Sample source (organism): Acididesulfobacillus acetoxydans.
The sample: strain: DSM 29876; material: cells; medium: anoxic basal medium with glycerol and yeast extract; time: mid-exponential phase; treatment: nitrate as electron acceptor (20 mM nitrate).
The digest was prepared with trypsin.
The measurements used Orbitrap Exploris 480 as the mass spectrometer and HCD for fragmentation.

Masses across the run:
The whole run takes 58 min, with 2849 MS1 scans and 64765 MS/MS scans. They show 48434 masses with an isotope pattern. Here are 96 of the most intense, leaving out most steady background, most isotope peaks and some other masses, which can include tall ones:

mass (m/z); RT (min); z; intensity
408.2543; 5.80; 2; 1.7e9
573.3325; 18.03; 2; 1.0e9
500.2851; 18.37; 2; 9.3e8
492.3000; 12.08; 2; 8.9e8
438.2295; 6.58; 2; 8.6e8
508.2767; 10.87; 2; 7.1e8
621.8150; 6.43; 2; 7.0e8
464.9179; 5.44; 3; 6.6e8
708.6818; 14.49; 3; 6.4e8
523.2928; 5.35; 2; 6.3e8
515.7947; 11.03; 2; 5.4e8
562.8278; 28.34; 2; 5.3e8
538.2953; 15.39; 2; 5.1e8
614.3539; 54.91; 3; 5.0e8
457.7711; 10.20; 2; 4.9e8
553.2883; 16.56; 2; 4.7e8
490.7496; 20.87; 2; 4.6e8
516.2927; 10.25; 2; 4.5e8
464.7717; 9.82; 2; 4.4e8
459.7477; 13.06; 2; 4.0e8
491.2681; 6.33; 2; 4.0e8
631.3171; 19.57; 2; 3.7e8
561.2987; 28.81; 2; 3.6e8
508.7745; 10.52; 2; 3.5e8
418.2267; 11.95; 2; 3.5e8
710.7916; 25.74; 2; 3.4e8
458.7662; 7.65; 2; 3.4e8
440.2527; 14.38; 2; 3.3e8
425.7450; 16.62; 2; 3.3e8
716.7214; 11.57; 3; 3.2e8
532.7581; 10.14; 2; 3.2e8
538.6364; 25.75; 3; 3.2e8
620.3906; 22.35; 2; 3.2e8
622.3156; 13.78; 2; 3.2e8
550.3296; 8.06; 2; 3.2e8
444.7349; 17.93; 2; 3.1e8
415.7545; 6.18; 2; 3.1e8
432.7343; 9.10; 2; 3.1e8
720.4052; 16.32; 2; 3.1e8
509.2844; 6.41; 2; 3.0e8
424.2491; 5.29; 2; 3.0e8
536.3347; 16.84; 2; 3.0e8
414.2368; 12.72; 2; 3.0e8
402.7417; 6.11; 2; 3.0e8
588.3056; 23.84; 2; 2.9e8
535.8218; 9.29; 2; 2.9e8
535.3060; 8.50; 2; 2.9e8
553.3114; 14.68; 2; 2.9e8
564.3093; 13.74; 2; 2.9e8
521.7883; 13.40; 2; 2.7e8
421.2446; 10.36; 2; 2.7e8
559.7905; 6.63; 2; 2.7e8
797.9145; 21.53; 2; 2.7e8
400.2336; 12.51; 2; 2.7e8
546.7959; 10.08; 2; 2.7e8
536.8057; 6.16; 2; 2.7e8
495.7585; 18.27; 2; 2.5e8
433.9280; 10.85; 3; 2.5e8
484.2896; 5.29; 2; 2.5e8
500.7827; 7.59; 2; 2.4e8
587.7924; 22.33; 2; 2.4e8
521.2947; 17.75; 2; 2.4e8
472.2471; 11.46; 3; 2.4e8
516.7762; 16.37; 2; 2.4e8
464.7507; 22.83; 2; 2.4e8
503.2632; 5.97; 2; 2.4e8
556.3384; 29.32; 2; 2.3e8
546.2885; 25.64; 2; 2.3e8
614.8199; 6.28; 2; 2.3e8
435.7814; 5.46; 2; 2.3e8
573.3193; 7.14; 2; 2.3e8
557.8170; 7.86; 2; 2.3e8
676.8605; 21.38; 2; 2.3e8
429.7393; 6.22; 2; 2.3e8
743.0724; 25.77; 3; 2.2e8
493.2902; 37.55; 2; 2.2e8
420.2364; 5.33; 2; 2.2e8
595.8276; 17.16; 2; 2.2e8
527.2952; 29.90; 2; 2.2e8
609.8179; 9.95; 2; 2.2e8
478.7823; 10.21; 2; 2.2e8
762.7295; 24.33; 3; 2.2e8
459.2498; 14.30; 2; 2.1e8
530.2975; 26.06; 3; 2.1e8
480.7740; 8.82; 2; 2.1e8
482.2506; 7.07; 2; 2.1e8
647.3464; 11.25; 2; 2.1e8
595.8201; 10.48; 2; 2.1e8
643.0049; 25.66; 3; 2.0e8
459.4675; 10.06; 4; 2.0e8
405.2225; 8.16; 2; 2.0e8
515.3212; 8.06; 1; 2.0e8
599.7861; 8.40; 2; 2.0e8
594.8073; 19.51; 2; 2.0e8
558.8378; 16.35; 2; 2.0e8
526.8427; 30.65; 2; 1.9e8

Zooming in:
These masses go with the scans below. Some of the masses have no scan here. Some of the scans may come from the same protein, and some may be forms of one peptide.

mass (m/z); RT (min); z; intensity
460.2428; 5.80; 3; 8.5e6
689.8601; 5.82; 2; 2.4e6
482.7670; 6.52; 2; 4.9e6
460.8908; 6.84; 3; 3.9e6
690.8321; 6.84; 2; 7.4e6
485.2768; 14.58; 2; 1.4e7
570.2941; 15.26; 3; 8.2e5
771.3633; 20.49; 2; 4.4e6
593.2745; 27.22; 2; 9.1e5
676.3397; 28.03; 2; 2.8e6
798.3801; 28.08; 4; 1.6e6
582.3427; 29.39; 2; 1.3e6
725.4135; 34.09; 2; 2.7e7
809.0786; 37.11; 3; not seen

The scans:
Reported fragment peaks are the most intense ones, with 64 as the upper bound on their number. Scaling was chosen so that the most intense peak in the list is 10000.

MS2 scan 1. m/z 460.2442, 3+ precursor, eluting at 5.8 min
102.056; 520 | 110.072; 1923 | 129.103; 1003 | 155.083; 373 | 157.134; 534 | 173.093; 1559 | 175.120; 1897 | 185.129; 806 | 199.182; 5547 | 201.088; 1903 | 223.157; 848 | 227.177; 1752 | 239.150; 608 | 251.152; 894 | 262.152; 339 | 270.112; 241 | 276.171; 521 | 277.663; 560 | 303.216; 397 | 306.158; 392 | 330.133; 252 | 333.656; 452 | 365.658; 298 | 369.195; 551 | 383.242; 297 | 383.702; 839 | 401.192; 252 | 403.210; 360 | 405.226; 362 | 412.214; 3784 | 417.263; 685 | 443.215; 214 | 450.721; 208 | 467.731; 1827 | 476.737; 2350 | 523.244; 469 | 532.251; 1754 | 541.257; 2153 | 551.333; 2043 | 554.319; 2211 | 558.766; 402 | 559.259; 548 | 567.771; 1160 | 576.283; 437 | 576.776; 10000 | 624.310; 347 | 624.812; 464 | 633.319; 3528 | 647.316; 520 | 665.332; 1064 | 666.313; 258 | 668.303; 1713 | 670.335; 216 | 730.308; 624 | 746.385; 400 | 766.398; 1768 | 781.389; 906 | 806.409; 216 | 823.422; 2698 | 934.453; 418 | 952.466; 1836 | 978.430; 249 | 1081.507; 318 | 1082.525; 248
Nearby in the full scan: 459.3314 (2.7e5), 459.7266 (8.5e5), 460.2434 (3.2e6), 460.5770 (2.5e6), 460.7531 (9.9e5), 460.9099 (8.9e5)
Labelled peaks:
  175.120 y1 +R
  303.216 y2 +K
  417.263 y3 +N
  554.319 y4 +H
  277.663 y4 2+
  766.398 y6 +PD
  383.702 y6 2+
  823.422 y7 +G
  412.214 y7 2+
  952.466 y8 +E
  476.737 y8 2+
  1081.507 y9 +E
  541.257 y9 2+
  576.776 y10 2+ +A
  633.319 y11 2+ +L
  227.177 b2 +IL
  403.210 y7-H2O 2+
  934.453 y8-H2O
  467.731 y8-H2O 2+
  532.251 y9-H2O 2+
  567.771 y10-H2O 2+
  624.310 y11-H2O 2+
  199.182 a2
  155.083 int GP
  157.134 int LA-CO
  173.093 int AE-CO
  185.129 int LA
  201.088 int AE
  270.112 int GPD
  330.133 int AEE
  443.215 int LAEE
  102.056 imm(E)
  110.072 imm(H)
  624.812 y11-H2O 2+ iso1
First choice: ILAEEGPDHNKR
Confidence: confident
Source protein: Ribonuclease 3 (rnc, A0A8S0VY80)

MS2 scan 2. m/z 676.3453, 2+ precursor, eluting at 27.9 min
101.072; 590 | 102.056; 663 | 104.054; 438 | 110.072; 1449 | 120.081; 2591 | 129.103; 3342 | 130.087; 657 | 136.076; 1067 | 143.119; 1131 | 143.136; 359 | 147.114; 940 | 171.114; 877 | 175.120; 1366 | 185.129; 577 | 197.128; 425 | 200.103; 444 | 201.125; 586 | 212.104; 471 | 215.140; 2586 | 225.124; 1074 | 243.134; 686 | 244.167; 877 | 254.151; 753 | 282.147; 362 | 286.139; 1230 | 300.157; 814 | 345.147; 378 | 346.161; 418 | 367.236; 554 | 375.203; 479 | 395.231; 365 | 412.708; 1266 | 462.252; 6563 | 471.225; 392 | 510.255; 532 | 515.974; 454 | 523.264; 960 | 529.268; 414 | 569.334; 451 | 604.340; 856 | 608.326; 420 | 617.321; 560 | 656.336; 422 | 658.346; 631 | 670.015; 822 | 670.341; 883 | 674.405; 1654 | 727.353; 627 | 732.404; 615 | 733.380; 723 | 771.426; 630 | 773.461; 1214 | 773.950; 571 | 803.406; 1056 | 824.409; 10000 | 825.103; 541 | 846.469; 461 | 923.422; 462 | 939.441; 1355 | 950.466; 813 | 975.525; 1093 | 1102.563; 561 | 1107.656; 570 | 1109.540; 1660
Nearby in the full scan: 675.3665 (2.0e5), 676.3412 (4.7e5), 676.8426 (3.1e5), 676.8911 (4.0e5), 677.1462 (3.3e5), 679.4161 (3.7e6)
Labelled peaks:
  175.120 y1 +R
  523.264 y4 +YAN
  670.341 y5 +F
  727.353 y6 +G
  824.409 y7 +P
  412.708 y7 2+
  939.441 y8 +D
  1109.540 y10 +GL
  243.134 b2 +EL
  300.157 b3 +G
  225.124 b2-H2O
  282.147 b3-H2O
  395.231 b4-H2O
  510.255 b5-H2O
  102.056 a1
  215.140 a2
  143.119 int LG-CO
  171.114 int LG
  286.139 int GLD
  120.081 imm(F)
  136.076 imm(Y)
First choice: ELGLDPGFYANR
Confidence: probable
Source protein: Radical SAM domain protein (DEACI_0050, A0A8S0W1K2)

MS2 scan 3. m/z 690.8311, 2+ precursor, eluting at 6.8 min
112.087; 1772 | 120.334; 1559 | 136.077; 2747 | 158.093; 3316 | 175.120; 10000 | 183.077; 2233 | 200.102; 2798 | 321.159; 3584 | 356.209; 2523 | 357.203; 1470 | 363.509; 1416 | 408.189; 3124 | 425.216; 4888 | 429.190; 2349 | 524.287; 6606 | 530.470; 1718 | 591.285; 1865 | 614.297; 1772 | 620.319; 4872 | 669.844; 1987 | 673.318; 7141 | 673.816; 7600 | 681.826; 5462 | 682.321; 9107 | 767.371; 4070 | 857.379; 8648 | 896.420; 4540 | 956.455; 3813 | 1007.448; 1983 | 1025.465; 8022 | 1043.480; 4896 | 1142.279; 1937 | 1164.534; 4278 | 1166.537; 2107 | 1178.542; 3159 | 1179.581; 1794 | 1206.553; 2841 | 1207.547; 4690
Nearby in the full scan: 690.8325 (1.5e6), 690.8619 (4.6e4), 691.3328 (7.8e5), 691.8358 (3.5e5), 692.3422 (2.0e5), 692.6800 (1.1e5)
Labelled peaks:
  175.120 y1 +R
  425.216 y3 +SY
  524.287 y4 +V
  767.371 y6 +NE
  896.420 y7 +E
  1025.465 y8 +E
  591.285 y9 2+ +R
  200.102 b2 +AQ
  356.209 b3 +R
  614.297 b5 +EE
  857.379 b7 +NE
  429.190 b7 2+
  956.455 b8 +V
  1043.480 b9 +S
  1206.553 b10 +Y
  158.093 y1-NH3
  321.159 y2-NH3
  408.189 y3-NH3
  1007.448 y8-H2O
  1164.534 y9-NH3
  183.077 b2-NH3
  681.826 precursor-H2O 2+
  682.321 precursor-NH3 2+
  112.087 imm(R-NH3)
  136.077 imm(Y)
First choice: AQREENEVSYR
Confidence: confident
Source protein: Ribonuclease 3 (rnc, A0A8S0VY80)

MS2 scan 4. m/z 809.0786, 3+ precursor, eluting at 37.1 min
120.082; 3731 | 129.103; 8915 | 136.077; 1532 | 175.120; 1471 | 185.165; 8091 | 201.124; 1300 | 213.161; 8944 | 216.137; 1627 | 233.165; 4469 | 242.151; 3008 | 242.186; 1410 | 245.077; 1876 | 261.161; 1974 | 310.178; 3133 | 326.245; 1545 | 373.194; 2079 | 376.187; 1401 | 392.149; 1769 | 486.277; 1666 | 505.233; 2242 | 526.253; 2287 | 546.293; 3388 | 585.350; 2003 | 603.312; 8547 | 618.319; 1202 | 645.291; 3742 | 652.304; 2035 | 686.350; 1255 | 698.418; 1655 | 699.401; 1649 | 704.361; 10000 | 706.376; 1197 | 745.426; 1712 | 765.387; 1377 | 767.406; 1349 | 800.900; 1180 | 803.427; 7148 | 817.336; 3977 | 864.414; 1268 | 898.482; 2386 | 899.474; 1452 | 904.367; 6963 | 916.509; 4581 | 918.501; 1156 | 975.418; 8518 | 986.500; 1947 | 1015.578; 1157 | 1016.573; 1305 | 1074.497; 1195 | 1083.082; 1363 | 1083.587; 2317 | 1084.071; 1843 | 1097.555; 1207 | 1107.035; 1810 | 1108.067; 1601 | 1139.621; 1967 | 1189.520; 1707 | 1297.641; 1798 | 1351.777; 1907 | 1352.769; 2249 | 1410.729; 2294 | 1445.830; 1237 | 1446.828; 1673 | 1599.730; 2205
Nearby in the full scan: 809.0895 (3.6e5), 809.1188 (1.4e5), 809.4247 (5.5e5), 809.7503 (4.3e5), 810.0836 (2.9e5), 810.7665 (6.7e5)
Labelled peaks:
  310.178 y2 +YK
  645.291 y5 +YGD
  817.336 y7 +GD
  904.367 y8 +S
  975.418 y9 +A
  1189.520 y11 +DV
  1599.730 y15
  864.414 y16 2+ +K
  1107.035 y20 2+
  213.161 b2 +VI
  326.245 b3 +L
  585.350 b5 +QM
  698.418 b6 +L
  1351.777 b12
  129.103 y1-H2O
  185.165 a2
  373.194 int LQM
  486.277 int ILQM
  526.253 int PAIED
  136.077 imm(Y)
  1352.769 b12 iso1
First choice: VILQMLKPAIEDVASGDYGDYK
Confidence: probable
Source protein: Ribonuclease 3 (rnc, A0A8S0VY80)

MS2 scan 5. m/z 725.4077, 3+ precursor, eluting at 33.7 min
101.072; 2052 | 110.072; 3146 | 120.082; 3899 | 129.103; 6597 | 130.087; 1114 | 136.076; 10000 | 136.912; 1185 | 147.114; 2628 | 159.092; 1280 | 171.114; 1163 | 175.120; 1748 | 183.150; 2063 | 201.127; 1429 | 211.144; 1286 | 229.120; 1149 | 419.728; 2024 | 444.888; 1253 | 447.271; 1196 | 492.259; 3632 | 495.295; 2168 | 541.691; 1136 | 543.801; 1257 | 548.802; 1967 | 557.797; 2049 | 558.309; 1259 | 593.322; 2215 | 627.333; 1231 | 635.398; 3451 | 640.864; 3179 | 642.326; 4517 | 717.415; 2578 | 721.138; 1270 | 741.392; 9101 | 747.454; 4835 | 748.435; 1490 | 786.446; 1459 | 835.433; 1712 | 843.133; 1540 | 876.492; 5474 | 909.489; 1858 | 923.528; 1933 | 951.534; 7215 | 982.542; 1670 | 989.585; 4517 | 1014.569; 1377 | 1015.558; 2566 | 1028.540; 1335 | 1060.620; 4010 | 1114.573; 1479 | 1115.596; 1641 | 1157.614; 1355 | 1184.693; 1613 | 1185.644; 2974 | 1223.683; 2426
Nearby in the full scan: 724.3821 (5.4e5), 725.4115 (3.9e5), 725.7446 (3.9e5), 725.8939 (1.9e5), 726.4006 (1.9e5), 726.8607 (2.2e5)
Labelled peaks:
  147.114 y1 +K
  747.454 y6
  876.492 y7 +E
  989.585 y8 +L
  495.295 y8 2+
  1060.620 y9 +A
  1223.683 y10 +Y
  717.415 y12 2+ +PL
  642.326 b5
  741.392 b6 +V
  419.728 b7 2+ +P
  951.534 b8 +L
  557.797 b9 2+ +Y
  1185.644 b10 +A
  593.322 b10 2+
  909.489 b15 2+
  1014.569 b17 2+ +PL
  129.103 y1-H2O
  130.087 y1-NH3
  548.802 b9-H2O 2+
  640.864 b11-H2O 2+
  183.150 int PL-CO
  201.127 int EV-CO
  211.144 int PL
  229.120 int EV
  120.082 imm(F)
  136.076 imm(Y)
First choice: LRENEVPLYALESFRPLK
Confidence: confident
Source protein: Radical SAM domain protein (DEACI_0050, A0A8S0W1K2)

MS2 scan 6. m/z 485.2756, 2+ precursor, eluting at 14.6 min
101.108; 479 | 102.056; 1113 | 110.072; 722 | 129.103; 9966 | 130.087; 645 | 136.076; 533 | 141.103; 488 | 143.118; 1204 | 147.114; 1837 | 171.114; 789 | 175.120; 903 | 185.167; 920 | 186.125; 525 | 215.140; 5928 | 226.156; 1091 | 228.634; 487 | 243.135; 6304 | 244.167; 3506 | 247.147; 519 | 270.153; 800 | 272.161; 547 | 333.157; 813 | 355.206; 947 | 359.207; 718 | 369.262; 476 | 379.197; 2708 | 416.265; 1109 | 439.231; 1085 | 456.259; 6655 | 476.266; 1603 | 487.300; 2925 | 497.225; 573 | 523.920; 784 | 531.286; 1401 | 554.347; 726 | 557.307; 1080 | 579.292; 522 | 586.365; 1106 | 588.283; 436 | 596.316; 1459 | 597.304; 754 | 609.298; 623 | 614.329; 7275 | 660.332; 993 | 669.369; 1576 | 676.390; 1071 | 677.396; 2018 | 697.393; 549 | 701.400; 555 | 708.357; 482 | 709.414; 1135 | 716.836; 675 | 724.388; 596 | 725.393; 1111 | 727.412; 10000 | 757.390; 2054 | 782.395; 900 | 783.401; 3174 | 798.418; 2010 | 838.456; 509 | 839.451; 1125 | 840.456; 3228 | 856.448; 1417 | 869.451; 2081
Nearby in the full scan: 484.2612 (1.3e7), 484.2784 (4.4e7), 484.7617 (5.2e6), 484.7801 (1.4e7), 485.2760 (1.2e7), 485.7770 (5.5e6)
Labelled peaks:
  175.120 y1 +R
  359.207 y3 +PS
  456.259 y4 +P
  228.634 y4 2+
  557.307 y5 +T
  614.329 y6 +G
  727.412 y7 +L
  243.135 b2 +LE
  439.231 y4-NH3
  270.153 y5-H2O 2+
  596.316 y6-H2O
  597.304 y6-NH3
  355.206 y7-H2O 2+
  215.140 a2
  476.266 precursor-H2O 2+
  143.118 int LG-CO
  171.114 int LG
  272.161 int LGT
  102.056 imm(E)
First choice: LELGTPPSR
Confidence: confident
Source protein: Ribonuclease 3 (rnc, A0A8S0VY80)
Probable co-eluting peptide: RVIGQDEAVAAVAR, 3+, precursor 485.61. Ions: b3 369.262, y4 416.265, y5 487.300, b5 554.347, b6 669.369, b7 798.418, b8 869.451

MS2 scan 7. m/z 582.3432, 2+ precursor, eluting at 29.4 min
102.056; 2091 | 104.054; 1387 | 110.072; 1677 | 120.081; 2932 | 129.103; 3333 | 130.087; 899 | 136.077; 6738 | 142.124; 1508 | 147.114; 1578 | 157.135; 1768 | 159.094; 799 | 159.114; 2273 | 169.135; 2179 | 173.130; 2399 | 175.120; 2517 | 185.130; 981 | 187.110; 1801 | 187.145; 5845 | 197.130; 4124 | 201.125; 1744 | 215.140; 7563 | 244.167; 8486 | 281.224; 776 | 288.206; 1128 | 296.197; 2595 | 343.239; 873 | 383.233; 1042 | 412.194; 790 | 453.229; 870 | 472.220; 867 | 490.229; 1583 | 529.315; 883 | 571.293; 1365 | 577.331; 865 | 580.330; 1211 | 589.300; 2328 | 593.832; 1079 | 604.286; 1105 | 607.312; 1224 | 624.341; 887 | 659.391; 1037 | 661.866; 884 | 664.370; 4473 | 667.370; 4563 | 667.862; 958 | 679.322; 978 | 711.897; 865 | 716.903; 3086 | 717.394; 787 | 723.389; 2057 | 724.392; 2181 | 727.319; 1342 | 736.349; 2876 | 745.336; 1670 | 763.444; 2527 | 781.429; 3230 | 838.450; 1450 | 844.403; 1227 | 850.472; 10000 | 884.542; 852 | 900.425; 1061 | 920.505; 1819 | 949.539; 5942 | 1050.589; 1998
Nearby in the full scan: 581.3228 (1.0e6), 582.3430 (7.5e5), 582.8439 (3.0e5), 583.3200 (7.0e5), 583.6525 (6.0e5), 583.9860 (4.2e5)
Labelled peaks:
  147.114 y1 +K
  244.167 y2 +P
  343.239 y3 +V
  664.370 y6 +SSF
  763.444 y7 +V
  850.472 y8 +S
  949.539 y9 +V
  1050.589 y10 +T
  215.140 b2 +LT
  920.505 b9
  129.103 y1-H2O
  130.087 y1-NH3
  197.130 b2-H2O
  296.197 b3-H2O
  383.233 b4-H2O
  187.145 a2
  159.114 int VS-CO
  173.130 int TV-CO
  187.110 int VS
  201.125 int TV
  120.081 imm(F)
First choice: LTVSVSSFVPK
Confidence: confident
Source protein: Radical SAM domain protein (DEACI_0050, A0A8S0W1K2)
Probable co-eluting peptide: ESGRWEVYGPEMFR, 3+, precursor 581.61. Ions: y1 175.120, y3 453.229, y5 679.322, y6 736.349, b7 844.403

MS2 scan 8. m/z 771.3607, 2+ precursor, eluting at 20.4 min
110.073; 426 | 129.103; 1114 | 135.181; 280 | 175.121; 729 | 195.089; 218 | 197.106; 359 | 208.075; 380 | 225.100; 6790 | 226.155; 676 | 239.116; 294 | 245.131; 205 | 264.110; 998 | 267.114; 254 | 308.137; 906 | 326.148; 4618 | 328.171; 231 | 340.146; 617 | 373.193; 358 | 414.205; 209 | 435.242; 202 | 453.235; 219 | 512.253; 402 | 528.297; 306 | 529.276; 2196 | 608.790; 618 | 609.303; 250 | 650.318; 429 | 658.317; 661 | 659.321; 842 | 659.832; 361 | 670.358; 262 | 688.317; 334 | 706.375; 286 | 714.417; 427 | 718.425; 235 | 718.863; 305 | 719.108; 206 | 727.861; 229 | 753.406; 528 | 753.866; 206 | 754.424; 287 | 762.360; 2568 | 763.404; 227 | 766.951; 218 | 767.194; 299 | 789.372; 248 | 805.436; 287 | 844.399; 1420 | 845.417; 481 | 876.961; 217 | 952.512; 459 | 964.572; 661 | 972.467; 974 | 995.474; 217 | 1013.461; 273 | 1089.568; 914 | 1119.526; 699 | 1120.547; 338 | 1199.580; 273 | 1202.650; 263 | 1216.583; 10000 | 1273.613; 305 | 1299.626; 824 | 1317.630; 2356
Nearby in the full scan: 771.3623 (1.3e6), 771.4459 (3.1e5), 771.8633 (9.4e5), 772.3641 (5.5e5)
Labelled peaks:
  175.121 y1 +R
  529.276 y4 +PQE
  658.317 y5 +E
  844.399 y6 +W
  972.467 y7 +Q
  1119.526 y8 +F
  1216.583 y9 +P
  608.790 y9 2+
  1317.630 y10 +T
  659.321 y10 2+
  225.100 b2 +SH
  326.148 b3 +T
  1013.461 b8
  512.253 y4-NH3
  1299.626 y10-H2O
  650.318 y10-H2O 2+
  308.137 b3-H2O
  197.106 a2
  762.360 precursor-H2O 2+
  239.116 int HT
  245.131 int PF
  688.317 int PFQWE
  110.073 imm(H)
First choice: SHTPFQWEPQER
Confidence: confident
Source protein: Radical SAM domain protein (DEACI_0050, A0A8S0W1K2)

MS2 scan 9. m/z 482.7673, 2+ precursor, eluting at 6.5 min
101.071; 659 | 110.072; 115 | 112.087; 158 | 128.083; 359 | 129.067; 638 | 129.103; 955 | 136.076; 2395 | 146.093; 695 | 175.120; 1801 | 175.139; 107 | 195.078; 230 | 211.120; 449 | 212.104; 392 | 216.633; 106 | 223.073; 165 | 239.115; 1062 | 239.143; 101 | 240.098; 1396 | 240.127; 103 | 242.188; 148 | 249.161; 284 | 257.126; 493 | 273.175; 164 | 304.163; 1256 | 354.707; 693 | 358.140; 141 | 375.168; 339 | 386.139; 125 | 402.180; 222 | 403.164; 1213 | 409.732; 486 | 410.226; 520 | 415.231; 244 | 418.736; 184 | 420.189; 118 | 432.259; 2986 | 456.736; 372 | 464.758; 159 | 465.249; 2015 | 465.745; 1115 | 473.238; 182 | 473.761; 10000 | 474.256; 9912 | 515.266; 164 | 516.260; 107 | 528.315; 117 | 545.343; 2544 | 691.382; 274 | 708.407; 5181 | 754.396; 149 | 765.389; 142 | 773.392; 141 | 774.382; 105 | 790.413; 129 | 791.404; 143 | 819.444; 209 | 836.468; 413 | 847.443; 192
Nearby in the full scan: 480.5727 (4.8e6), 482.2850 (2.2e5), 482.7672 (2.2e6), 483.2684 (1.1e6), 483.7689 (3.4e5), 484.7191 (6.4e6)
Labelled peaks:
  175.120 y1 +R
  304.163 y2 +E
  432.259 y3 +K
  545.343 y4 +L
  273.175 y4 2+
  708.407 y5 +Y
  354.707 y5 2+
  836.468 y6 +Q
  418.736 y6 2+
  257.126 b2 +QQ
  420.189 b3 +Y
  790.413 b6 +LKE
  415.231 y3-NH3
  528.315 y4-NH3
  691.382 y5-NH3
  819.444 y6-NH3
  409.732 y6-H2O 2+
  410.226 y6-NH3 2+
  239.115 b2-H2O
  240.098 b2-NH3
  402.180 b3-H2O
  403.164 b3-NH3
  515.266 b4-H2O
  773.392 b6-NH3
  101.071 a1
  473.761 precursor-H2O 2+
  474.256 precursor-NH3 2+
  242.188 int LK
  112.087 imm(R-NH3)
  136.076 imm(Y)
First choice: QQYLKER
Confidence: confident
Source protein: Radical SAM domain protein (DEACI_0050, A0A8S0W1K2)

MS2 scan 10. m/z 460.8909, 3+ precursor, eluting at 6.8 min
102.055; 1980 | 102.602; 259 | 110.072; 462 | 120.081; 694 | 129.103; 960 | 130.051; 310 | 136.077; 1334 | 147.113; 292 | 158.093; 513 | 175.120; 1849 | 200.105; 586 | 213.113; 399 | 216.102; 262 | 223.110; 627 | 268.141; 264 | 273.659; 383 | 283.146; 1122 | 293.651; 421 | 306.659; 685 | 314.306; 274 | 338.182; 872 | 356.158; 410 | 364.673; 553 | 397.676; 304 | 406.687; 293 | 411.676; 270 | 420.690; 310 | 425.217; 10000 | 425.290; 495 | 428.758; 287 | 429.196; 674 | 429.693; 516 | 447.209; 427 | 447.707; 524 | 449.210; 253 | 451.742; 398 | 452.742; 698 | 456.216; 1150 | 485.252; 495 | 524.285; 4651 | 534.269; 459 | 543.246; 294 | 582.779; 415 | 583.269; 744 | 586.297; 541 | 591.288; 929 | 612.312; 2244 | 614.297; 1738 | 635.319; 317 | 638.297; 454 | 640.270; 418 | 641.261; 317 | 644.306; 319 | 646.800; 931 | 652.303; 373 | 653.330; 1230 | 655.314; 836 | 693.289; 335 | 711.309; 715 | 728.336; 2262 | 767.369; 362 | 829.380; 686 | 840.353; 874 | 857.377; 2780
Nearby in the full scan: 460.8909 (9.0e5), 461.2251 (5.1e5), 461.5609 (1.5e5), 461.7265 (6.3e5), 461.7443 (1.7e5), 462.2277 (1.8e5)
Same neutral mass as scan 3, at another charge and at about the same time. Shared peaks include that scan's b5, b7, b7 2+, y1, y3, y4, y6 and y9 2+.
Labelled peaks:
  175.120 y1 +R
  338.182 y2 +Y
  425.217 y3 +S
  213.113 y3 2+
  524.285 y4 +V
  653.330 y5 +E
  767.369 y6 +N
  591.288 y9 2+ +REE
  655.314 y10 2+ +Q
  200.105 b2 +AQ
  485.252 b4 +RE
  614.297 b5 +E
  728.336 b6 +N
  364.673 b6 2+
  857.377 b7 +E
  429.196 b7 2+
  158.093 y1-NH3
  635.319 y5-H2O
  582.779 y9-NH3 2+
  646.800 y10-NH3 2+
  711.309 b6-NH3
  356.158 b6-NH3 2+
  840.353 b7-NH3
  586.297 a5
  829.380 a7
  102.055 imm(E)
  136.077 imm(Y)
First choice: AQREENEVSYR
Confidence: confident
Source protein: Ribonuclease 3 (rnc, A0A8S0VY80)

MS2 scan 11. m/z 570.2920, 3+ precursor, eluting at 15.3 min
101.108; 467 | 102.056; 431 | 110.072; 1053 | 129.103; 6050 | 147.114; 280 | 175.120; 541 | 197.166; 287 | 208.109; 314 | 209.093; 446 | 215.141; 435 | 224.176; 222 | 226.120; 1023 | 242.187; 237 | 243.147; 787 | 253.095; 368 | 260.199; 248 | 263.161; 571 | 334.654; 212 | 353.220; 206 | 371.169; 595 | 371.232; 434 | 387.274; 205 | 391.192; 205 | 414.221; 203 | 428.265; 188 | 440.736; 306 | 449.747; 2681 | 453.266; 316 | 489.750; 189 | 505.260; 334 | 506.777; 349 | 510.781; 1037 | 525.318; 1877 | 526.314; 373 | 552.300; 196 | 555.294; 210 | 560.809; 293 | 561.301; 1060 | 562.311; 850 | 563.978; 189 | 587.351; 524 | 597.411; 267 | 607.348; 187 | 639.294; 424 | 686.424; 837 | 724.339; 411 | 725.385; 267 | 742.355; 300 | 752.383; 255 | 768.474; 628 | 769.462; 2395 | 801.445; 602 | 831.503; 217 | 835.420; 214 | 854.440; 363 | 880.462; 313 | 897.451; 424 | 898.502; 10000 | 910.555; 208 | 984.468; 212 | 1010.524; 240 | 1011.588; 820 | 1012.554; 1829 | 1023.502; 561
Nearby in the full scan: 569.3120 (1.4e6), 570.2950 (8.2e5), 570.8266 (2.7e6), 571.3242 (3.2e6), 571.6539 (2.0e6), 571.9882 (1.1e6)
Labelled peaks:
  175.120 y1 +R
  428.265 y4 +GVP
  525.318 y5 +P
  263.161 y5 2+
  725.385 y7 +AE
  854.440 y8 +E
  742.355 b7
  984.468 b9 +IE
  334.654 b6-NH3 2+
  724.339 b7-H2O
  102.056 a1
First choice: EDGRVQGIEAEPGVPR
Confidence: probable
Source protein: Radical SAM domain protein (DEACI_0050, A0A8S0W1K2)
Probable co-eluting peptide: KIEPAAEIIR, 2+, precursor 570.35. Ions: b2 242.187, b3 371.232, y7 769.462, y8 898.502, y9 1011.588

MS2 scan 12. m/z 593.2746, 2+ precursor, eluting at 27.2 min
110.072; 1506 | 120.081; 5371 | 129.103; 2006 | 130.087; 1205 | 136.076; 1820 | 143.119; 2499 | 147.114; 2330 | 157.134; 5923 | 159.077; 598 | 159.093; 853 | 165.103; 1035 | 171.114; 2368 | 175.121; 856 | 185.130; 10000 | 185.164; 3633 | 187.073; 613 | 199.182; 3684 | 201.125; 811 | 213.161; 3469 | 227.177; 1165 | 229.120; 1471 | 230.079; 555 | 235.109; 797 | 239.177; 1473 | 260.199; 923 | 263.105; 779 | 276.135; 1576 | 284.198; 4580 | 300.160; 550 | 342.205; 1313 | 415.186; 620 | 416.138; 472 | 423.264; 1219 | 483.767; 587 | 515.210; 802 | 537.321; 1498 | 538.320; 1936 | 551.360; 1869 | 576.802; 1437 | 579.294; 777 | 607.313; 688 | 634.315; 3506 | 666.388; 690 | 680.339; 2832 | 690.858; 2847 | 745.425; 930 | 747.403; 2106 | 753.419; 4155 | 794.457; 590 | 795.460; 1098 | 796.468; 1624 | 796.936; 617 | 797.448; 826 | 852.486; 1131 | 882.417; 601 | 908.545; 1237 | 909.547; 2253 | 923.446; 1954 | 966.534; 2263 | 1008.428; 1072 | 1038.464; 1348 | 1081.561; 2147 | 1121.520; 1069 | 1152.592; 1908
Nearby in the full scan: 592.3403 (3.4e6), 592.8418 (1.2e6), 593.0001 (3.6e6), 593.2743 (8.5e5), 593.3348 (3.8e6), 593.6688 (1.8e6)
Labelled peaks:
  175.121 y1 +R
  579.294 y4 +EQF
  680.339 y5 +T
  923.446 y7 +GW
  1038.464 y8 +D
  263.105 b2 +FD
  235.109 a2
  120.081 imm(F)
  159.093 imm(W)
First choice: FDGWTEQFR
Confidence: probable
Source protein: Radical SAM domain protein (DEACI_0050, A0A8S0W1K2)
Probable co-eluting peptide: IAVLIDADNVSDKYIK, 3+, precursor 593.00. Ions: y1 147.114, b2 185.130, y2 260.199, b3 284.198, y3 423.264, y4 551.360, y5 666.388, y6 753.419, y7 852.486, y8 966.534, y9 1081.561, y10 1152.592

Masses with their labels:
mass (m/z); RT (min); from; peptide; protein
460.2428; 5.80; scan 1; ILAEEGPDHNKR; rnc
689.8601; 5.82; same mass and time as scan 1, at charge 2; ILAEEGPDHNKR; rnc
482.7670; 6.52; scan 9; QQYLKER; Radical SAM domain protein (A0A8S0W1K2)
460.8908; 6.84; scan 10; AQREENEVSYR; rnc
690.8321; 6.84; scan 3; AQREENEVSYR; rnc
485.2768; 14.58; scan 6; LELGTPPSR; rnc
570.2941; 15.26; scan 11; EDGRVQGIEAEPGVPR; Radical SAM domain protein (A0A8S0W1K2)
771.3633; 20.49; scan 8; SHTPFQWEPQER; Radical SAM domain protein (A0A8S0W1K2)
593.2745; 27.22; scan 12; FDGWTEQFR; Radical SAM domain protein (A0A8S0W1K2)
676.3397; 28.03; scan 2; ELGLDPGFYANR; Radical SAM domain protein (A0A8S0W1K2)
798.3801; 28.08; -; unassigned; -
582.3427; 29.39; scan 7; LTVSVSSFVPK; Radical SAM domain protein (A0A8S0W1K2)
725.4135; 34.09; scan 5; LRENEVPLYALESFRPLK; Radical SAM domain protein (A0A8S0W1K2)
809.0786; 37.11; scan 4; VILQMLKPAIEDVASGDYGDYK; rnc

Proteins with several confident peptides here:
- Scans 1, 3, 4, 6 and 10: 4 peptides of Ribonuclease 3 (rnc, A0A8S0VY80). These scans cover residues 33-41, 162-183 and 190-212 of its 253 residues.
- Scans 2, 5, 7, 8, 9, 11 and 12: 7 peptides of Radical SAM domain protein (DEACI_0050, A0A8S0W1K2). These scans cover residues 91-108, 220-235, 450-472, 480-486, 529-537 and 547-558 of its 618 residues.